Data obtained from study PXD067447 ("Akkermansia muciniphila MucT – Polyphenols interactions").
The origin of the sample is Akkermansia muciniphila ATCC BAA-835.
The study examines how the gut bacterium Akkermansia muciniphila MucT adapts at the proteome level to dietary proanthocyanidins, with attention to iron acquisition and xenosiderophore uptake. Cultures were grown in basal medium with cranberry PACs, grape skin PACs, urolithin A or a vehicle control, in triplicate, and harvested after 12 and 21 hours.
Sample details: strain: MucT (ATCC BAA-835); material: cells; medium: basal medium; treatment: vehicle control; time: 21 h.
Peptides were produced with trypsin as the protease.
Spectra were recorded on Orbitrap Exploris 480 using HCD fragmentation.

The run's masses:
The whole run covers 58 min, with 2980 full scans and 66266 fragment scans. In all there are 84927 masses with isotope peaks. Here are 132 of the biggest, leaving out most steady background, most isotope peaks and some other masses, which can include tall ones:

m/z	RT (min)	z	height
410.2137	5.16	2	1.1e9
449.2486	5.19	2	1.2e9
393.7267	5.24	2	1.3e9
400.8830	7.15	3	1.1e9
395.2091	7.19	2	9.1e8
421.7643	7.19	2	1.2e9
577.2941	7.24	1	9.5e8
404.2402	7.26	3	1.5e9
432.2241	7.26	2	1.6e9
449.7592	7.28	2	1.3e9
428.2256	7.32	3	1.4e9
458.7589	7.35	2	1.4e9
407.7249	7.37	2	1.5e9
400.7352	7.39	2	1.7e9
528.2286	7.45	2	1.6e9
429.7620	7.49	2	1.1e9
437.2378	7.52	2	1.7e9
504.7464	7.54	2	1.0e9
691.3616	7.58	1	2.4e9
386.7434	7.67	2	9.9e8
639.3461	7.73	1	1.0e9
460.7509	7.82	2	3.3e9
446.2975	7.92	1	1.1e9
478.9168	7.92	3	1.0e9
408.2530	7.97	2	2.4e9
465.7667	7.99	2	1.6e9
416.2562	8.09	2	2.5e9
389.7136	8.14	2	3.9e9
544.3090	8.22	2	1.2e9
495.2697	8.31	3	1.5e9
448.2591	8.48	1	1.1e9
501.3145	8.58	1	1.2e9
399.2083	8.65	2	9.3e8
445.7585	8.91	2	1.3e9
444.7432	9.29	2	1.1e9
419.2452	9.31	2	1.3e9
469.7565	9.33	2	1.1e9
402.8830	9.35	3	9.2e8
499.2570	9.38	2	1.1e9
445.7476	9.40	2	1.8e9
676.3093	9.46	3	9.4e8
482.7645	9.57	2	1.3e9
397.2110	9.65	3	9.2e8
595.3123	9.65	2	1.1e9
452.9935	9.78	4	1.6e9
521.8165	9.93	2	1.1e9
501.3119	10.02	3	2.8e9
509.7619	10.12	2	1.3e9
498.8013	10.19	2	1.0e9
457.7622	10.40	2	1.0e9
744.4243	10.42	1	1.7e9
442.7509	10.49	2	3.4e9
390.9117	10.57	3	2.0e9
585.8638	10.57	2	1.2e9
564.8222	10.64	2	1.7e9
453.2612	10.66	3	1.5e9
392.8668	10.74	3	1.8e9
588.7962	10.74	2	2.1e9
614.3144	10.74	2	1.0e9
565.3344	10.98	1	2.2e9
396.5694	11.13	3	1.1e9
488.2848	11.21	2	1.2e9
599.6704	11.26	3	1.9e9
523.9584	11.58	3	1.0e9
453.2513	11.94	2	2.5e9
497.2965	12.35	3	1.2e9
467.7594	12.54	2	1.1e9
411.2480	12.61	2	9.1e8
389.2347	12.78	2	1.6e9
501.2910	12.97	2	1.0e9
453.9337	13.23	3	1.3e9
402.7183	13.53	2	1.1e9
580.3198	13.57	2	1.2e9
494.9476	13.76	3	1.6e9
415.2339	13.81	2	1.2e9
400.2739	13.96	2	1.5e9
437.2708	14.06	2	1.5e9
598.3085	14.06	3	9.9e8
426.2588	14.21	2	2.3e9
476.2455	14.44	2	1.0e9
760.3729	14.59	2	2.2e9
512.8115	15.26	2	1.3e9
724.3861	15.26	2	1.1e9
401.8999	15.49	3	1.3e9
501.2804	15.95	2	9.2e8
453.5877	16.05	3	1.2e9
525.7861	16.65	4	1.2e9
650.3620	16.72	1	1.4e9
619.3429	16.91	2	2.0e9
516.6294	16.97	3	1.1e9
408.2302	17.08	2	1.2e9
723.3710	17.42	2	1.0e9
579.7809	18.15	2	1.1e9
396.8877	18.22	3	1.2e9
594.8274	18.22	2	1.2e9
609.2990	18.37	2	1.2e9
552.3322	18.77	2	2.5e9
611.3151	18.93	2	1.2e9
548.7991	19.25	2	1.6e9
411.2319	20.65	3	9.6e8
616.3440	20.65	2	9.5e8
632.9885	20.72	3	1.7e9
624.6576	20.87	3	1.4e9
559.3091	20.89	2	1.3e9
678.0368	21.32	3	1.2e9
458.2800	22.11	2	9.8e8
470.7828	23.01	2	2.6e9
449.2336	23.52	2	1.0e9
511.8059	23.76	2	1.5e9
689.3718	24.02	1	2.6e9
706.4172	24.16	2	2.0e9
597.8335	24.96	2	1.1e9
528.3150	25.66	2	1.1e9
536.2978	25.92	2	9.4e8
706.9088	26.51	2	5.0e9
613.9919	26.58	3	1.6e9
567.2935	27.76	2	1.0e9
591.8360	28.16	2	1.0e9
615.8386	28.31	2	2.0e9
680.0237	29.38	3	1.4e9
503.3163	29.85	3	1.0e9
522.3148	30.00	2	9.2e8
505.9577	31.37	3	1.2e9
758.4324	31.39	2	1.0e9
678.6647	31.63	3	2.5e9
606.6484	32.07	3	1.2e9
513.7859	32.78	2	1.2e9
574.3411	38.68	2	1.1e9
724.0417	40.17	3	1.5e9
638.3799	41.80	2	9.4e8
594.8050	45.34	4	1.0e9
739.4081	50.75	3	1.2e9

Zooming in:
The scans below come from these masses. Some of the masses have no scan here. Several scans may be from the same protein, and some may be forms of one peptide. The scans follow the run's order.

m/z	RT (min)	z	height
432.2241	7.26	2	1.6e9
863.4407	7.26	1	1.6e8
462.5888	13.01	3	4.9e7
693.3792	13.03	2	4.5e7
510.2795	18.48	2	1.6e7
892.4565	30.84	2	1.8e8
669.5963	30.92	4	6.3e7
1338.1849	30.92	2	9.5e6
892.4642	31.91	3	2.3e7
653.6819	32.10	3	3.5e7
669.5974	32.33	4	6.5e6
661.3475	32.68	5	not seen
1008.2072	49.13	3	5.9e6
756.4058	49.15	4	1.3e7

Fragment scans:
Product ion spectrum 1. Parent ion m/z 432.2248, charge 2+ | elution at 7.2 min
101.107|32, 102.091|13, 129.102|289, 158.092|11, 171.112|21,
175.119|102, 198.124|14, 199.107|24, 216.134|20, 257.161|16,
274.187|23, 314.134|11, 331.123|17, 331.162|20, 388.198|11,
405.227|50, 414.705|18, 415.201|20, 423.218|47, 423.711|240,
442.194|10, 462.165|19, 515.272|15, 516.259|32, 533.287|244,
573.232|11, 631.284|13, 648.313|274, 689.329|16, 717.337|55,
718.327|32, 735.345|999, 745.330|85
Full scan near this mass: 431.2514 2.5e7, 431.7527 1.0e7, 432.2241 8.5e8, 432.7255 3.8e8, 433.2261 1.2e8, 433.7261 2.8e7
Leading candidate: KSDQMVR, probability 0.99
Peak annotations:
735.35 y6
648.31 y5
533.29 y4
423.71 precursor-17^2
175.12 y1
717.34 y6-18
405.23 y3
423.22 precursor-18^2
516.26 y4-17
101.11 a1
199.11 b2-17
274.19 y2
216.13 b2
331.16 b3
462.17 SDQM internal
331.12 SDQ internal
257.16 y2-17
689.33 b6
198.12 b2-18
631.28 y5-17
573.23 b5-17
158.09 y1-17
388.20 y3-17
314.13 b3-17
442.19 b4-17

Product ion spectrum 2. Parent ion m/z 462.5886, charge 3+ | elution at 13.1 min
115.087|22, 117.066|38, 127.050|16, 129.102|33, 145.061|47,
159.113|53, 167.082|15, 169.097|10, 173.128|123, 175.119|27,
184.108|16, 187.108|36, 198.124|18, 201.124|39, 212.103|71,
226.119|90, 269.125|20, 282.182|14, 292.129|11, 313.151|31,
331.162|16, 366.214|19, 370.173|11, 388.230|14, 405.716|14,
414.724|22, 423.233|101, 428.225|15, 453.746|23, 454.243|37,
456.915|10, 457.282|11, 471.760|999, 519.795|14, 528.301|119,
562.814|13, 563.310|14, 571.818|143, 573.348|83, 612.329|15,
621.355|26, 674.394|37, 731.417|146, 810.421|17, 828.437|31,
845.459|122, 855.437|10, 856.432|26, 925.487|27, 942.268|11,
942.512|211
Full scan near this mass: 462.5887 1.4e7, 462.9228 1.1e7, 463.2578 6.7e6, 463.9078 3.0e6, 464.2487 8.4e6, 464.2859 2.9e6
Leading candidate: GSVSLPNGTGKNVR, probability 0.99
Peak annotations:
471.76 y9^2
942.51 y9
731.42 y7
571.82 y11^2
173.13 SL-28 internal
845.46 y8
528.30 y10^2
423.23 y8^2
226.12 b3-18
573.35 y5
212.10 PN internal
159.11 SV-28 internal
145.06 b2
201.12 SL internal
117.07 a2
674.39 y6
187.11 SV internal
828.44 y8-17
313.15 b4-18
925.49 y9-17
175.12 y1
621.36 y12^2
414.72 y8-17^2
269.13 PNG internal
366.21 y7^2
127.05 b2-18
331.16 b4
184.11 PN-28 internal
388.23 y3
563.31 y11-17^2
562.81 y11-18^2
370.17 PNGT internal
169.10 SV-18 internal
456.92 precursor-17^3

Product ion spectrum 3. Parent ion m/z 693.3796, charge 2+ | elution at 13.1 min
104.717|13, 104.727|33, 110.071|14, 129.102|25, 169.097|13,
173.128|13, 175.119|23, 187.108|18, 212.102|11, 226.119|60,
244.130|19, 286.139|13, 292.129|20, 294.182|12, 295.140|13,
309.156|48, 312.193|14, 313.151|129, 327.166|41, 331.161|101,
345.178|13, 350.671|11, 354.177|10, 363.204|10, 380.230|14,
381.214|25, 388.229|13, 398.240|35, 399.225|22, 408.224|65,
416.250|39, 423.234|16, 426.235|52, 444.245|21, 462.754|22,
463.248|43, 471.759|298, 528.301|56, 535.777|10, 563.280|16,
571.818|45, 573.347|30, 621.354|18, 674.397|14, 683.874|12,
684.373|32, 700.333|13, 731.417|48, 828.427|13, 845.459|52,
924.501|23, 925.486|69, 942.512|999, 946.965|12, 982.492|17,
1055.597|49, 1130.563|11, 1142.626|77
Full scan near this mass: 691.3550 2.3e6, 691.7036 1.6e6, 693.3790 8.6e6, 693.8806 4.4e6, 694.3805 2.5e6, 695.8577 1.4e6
Same neutral mass as scan 2, in a different charge state and at about the same time. Shared peaks include scan 2's y7, y8, y8^2, y9, y9^2, y10^2, y11^2 and y12^2.
Leading candidate: GSVSLPNGTGKNVR, probability 0.99
Peak annotations:
942.51 y9
471.76 y9^2
313.15 b4-18
331.16 b4
1142.63 y11
925.49 y9-17
226.12 b3-18
528.30 y10^2
845.46 y8
426.24 b5-18
1055.60 y10
731.42 y7
571.82 y11^2
463.25 y9-17^2
416.25 a5
684.37 precursor-18^2
573.35 y5
175.12 y1
924.50 y9-18
462.75 y9-18^2
444.25 b5
244.13 b3
621.35 y12^2
187.11 SV internal
423.23 y8^2
674.40 y6
169.10 SV-18 internal
828.43 y8-17
388.23 y3
212.10 PN internal

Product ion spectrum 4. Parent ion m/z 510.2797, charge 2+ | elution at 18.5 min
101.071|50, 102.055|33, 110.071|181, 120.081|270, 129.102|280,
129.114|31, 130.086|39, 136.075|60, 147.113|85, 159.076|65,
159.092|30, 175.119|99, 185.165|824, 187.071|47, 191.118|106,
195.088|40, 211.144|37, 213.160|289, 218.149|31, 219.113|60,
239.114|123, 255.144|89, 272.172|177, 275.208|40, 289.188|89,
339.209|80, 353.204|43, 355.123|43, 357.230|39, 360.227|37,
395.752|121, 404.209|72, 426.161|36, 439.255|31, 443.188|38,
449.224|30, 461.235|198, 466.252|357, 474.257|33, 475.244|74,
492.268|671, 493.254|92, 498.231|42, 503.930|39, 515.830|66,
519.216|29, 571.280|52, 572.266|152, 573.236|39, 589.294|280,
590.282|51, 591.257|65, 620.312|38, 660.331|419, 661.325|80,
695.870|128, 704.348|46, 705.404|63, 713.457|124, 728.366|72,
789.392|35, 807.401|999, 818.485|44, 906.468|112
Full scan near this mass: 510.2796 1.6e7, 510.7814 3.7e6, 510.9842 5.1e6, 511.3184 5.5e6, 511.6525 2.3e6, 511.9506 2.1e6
Leading candidate: LVFAQGDAAK, probability 0.99
Peak annotations:
807.40 y8
185.17 a2
660.33 y7
213.16 b2
589.29 y6
129.10 y1-18
120.08 imm(F)
461.24 y5
572.27 y6-17
906.47 y9
191.12 FA-28 internal
289.19 y3
147.11 y1
404.21 y4
159.08 DA-28 internal
219.11 FA internal
571.28 y6-18
101.07 imm(Q)
187.07 DA internal
130.09 y1-17
360.23 b3
789.39 y8-18
218.15 y2

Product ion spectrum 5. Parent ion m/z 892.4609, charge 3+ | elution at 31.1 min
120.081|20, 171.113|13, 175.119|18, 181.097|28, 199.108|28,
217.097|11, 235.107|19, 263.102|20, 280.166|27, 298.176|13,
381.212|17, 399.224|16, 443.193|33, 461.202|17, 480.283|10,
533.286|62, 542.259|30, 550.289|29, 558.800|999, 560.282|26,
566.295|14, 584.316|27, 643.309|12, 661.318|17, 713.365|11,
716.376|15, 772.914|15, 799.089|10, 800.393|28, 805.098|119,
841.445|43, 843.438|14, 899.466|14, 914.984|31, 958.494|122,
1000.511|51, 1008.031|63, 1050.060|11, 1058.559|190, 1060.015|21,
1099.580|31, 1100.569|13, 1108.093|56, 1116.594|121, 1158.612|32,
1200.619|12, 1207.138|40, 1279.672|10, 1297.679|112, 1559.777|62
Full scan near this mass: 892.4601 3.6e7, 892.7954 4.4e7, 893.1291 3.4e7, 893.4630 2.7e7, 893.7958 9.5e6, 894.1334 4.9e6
Leading candidate: FDPTVTVSFHLTVDPRKSDQMVR, probability 0.99
Peak annotations:
558.80 y9^2
1058.56 y18^2
958.49 y16^2
1116.59 y9
805.10 y21^3
1008.03 y17^2
533.29 y4
1559.78 b14
1108.09 y19^2
841.45 y14^2
1207.14 y21^2
443.19 b4-18
1158.61 y20^2
914.98 y15^2
1099.58 y9-17
542.26 b5-18
550.29 y9-17^2
181.10 PT-18 internal
199.11 PT internal
584.32 PRKSD internal
280.17 PTV-18 internal
263.10 b2
120.08 imm(F)
235.11 a2
175.12 y1
461.20 b4
661.32 b6
399.22 PTVT internal
772.91 y13^2
716.38 y12^2
843.44 y22^3
171.11 PT-28 internal
298.18 PTV internal
643.31 b6-18

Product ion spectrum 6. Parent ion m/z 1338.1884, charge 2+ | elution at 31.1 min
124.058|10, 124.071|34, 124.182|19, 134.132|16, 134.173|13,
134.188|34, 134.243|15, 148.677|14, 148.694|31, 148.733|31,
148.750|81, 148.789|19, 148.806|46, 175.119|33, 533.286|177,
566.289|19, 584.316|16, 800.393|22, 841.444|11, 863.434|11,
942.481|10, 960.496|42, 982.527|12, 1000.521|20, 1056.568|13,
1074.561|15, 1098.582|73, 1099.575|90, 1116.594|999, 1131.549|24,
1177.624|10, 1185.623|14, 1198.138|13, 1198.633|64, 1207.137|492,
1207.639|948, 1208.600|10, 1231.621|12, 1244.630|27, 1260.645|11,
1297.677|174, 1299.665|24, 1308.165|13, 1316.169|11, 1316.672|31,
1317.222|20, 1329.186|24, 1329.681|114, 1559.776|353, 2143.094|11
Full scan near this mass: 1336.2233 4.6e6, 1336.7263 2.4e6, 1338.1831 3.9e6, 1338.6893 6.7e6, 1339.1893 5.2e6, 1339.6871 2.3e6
The same neutral mass as scan 5, in a different charge state and at about the same time. Shared peaks include scan 5's b14, y1, y4, y9, y14^2 and y21^2.
Leading candidate: FDPTVTVSFHLTVDPRKSDQMVR, probability 0.90
Peak annotations:
1116.59 y9
1207.64 y21^2+i
1207.14 y21^2
1559.78 b14
533.29 y4
1329.68 precursor-17^2
1099.58 y9-17
1098.58 y9-18
1198.63 y21-17^2
175.12 y1
1244.63 b11
1131.55 b10
1329.19 precursor-18^2
584.32 PRKSD internal
1198.14 y21-18^2
1231.62 y10
863.43 y7
841.44 y14^2
2143.09 b19

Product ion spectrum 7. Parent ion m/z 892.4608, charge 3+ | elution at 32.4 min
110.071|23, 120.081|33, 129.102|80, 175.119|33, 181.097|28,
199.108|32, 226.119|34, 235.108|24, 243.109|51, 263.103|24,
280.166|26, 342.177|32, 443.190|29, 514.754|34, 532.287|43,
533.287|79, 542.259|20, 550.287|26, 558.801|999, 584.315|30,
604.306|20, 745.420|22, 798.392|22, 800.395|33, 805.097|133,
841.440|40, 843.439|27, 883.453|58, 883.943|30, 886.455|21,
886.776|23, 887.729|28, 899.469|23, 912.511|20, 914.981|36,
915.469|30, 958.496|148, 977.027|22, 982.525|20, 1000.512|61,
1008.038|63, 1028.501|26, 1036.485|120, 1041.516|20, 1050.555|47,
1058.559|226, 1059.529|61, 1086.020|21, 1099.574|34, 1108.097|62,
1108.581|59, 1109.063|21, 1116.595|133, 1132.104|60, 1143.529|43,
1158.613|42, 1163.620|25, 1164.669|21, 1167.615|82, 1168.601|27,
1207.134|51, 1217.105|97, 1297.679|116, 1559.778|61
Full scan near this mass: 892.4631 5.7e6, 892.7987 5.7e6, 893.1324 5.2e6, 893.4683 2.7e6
Same precursor as scan 5. The peaks in common include that scan's y16^2, y17^2, y18^2, y19^2, y20^2, y21^2, y21^3 and y22^3.
Leading candidate: FDPTVTVSFHLTVDPRKSDQMVR, probability 0.99
Peak annotations:
558.80 y9^2
1058.56 y18^2
958.50 y16^2
805.10 y21^3
1116.60 y9
533.29 y4
1008.04 y17^2
1108.10 y19^2
1559.78 b14
1207.13 y21^2
1158.61 y20^2
841.44 y14^2
914.98 y15^2
1099.57 y9-17
175.12 y1
120.08 imm(F)
199.11 PT internal
584.32 PRKSD internal
443.19 b4-18
181.10 PT-18 internal
843.44 y22^3
550.29 y9-17^2
235.11 a2
263.10 b2
110.07 imm(H)
886.78 precursor-17^3
886.46 precursor-18^3
542.26 b5-18

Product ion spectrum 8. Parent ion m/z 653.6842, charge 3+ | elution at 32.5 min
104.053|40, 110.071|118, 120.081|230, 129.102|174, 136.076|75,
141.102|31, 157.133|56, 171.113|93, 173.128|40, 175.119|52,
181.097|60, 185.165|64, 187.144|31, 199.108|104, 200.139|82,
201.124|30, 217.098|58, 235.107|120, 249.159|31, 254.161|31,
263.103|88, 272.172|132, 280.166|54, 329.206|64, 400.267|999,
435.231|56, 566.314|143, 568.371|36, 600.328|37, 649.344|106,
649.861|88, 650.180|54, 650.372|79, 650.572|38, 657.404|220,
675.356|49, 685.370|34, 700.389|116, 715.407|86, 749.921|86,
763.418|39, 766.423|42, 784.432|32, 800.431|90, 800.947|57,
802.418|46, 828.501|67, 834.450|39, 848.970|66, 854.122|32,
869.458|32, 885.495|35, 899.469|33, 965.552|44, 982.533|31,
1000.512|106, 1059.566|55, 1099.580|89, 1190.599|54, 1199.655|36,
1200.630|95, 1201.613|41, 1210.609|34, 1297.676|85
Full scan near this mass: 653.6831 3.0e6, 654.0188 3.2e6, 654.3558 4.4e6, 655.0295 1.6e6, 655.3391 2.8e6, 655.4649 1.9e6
Against scan 7, this peptide measures about 716.33 Da lighter. Recurring here: scan 7's b2. Moved by the same mass, divided by the ion's charge: that scan's y9 to 400.27 (y3 here), y16^2 to 600.33 (y10^2 here), y17^2 to 649.86 (y11^2 here), y18^2 to 700.39 (y12^2 here), y19^2 to 749.92 (y13^2 here).
Leading candidate: FDPTVTVSFHLTVDPRK, probability 0.99
Peak annotations:
400.27 y3
120.08 imm(F)
129.10 y1-18
566.31 y15^3
235.11 a2
110.07 imm(H)
700.39 y12^2
199.11 PT internal
171.11 PT-28 internal
263.10 b2
649.86 y11^2
749.92 y13^2
715.41 y6
828.50 y7
848.97 y15^2
181.10 PT-18 internal
965.55 y8
173.13 TV-28 internal
600.33 y10^2
1199.66 y10
254.16 PR internal
201.12 TV internal

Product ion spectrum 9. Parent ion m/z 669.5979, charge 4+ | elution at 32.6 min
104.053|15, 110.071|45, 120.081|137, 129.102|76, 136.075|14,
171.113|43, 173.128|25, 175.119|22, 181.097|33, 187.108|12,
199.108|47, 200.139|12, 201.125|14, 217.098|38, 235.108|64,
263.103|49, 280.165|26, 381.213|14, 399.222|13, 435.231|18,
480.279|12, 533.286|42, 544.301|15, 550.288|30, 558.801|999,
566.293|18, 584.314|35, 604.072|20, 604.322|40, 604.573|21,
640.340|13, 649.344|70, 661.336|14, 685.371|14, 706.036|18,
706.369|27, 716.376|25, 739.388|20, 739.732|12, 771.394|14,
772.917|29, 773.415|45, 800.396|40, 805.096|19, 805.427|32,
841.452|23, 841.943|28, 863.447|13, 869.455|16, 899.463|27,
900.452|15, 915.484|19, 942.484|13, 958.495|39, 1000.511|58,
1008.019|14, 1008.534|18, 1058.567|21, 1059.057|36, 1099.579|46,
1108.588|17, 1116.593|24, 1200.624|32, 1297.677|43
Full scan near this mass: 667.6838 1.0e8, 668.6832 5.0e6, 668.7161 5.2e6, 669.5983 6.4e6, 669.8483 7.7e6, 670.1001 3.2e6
The same neutral mass as scan 6, in a different charge state. Shared peaks include that scan's y1, y4, y7, y9 and y14^2.
Leading candidate: FDPTVTVSFHLTVDPRKSDQMVR, probability 0.99
Peak annotations:
558.80 y9^2
120.08 imm(F)
235.11 a2
263.10 b2
199.11 PT internal
1099.58 y9-17
773.42 y13^2+i
110.07 imm(H)
171.11 PT-28 internal
533.29 y4
604.32 y21^4+i
958.50 y16^2
584.31 PRKSD internal
181.10 PT-18 internal
805.43 y21^3+i
550.29 y9-17^2
772.92 y13^2
706.37 y18^3+i
716.38 y12^2
173.13 TV-28 internal
1116.59 y9
841.45 y14^2
175.12 y1
1058.57 y18^2
604.57 y21^4+2i
604.07 y21^4
805.10 y21^3
706.04 y18^3
104.05 imm(M)
201.13 TV internal
771.39 b14-18^2
1008.02 y17^2
863.45 y7
399.22 PTVT internal
187.11 VS internal

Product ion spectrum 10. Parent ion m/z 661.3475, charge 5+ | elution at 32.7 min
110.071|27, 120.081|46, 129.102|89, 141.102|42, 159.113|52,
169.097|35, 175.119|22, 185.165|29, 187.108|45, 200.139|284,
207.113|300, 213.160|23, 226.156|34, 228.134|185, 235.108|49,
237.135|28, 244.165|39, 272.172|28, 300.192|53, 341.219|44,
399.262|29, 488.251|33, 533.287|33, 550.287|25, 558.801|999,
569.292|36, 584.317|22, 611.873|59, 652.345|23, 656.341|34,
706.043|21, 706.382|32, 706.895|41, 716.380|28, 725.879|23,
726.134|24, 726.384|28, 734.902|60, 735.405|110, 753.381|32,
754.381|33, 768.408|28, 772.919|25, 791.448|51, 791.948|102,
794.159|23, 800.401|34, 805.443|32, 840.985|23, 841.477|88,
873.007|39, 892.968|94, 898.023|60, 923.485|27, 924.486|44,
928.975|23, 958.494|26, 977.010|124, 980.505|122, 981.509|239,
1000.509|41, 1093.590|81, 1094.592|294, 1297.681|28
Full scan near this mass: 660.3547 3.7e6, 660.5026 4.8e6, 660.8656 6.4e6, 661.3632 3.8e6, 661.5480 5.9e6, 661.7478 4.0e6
Compared with scan 9, this peptide measures about 627.34 Da heavier. The peaks in common include scan 9's y1, y4, y9^2, y12^2, y13^2, y16^2 and y18^3.
Leading candidate: SFPAPKFDPTVTVSFHLTVDPRKSDQMVR, probability 0.90
Peak annotations:
558.80 y9^2
207.11 a2
300.19 VTV internal
235.11 b2
120.08 imm(F)
656.34 PAPKFD internal
533.29 y4
488.25 PKFD internal
706.38 y18^3+i
716.38 y12^2
110.07 imm(H)
958.49 y16^2
772.92 y13^2
550.29 y9-17^2
584.32 PRKSD internal
175.12 y1
706.04 y18^3

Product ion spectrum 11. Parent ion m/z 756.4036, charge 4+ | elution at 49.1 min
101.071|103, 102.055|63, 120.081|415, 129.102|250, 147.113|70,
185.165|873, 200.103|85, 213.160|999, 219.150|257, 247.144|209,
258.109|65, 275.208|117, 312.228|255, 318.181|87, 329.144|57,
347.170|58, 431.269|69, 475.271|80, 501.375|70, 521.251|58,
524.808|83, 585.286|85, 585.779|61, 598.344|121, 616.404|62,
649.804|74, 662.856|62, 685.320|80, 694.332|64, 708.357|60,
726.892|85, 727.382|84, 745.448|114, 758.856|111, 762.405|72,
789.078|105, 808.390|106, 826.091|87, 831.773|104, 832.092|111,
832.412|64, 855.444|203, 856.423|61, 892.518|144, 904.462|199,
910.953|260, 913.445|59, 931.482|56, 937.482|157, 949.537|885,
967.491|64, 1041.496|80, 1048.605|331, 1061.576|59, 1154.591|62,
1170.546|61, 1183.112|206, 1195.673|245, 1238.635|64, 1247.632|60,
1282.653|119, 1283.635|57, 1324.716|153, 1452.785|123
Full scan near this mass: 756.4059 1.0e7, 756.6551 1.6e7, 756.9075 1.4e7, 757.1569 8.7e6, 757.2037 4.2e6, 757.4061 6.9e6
Leading candidate: VLVFAQGDAAKAAQEAGAEFVGFEDLIKK, probability 0.99
Peak annotations:
213.16 b2
949.54 y8
185.17 a2
120.08 imm(F)
1048.61 y9
219.15 VF-28 internal
312.23 b3
129.10 y1-18
1195.67 y10
247.14 VF internal
1183.11 y23^2
855.44 y25^3
904.46 y26^3
937.48 y27^3
1324.72 y11
892.52 y7
1452.79 y13
598.34 y10^2
1282.65 y25^2
275.21 y2
745.45 y6
789.08 y23^3
831.77 y24^3
101.07 imm(Q)
318.18 VFA internal
200.10 AQ internal
726.89 y13^2
524.81 y9^2
475.27 y8^2
762.41 y14^2
501.38 y4
147.11 y1
431.27 LVFA internal
258.11 QE internal
1238.64 y24-17^2
102.06 imm(E)
1154.59 y22^2
662.86 y11^2
616.40 y5
1061.58 y20^2
347.17 FAQ internal
329.14 AQE internal

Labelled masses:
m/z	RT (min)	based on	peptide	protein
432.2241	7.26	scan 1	KSDQMVR	rplA
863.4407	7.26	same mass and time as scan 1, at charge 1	KSDQMVR	rplA
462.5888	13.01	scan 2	GSVSLPNGTGKNVR	rplA
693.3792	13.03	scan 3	GSVSLPNGTGKNVR	rplA
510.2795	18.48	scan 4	LVFAQGDAAK	rplA
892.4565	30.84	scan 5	FDPTVTVSFHLTVDPRKSDQMVR	rplA
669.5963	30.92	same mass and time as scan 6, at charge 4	FDPTVTVSFHLTVDPRKSDQMVR	rplA
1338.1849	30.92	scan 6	FDPTVTVSFHLTVDPRKSDQMVR	rplA
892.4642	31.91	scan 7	FDPTVTVSFHLTVDPRKSDQMVR	rplA
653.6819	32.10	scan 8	FDPTVTVSFHLTVDPRK	rplA
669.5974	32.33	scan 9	FDPTVTVSFHLTVDPRKSDQMVR	rplA
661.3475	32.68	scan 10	SFPAPKFDPTVTVSFHLTVDPRKSDQMVR	rplA
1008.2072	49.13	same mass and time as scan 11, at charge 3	VLVFAQGDAAKAAQEAGAEFVGFEDLIKK	rplA
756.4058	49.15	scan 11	VLVFAQGDAAKAAQEAGAEFVGFEDLIKK	rplA

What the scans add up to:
- Scans 1, 2, 3, 4, 5, 6, 7, 8, 9, 10 and 11: 7 peptides of Large ribosomal subunit protein uL1 (rplA, B2UQY5). These scans cover residues 33-104 of its 233 residues.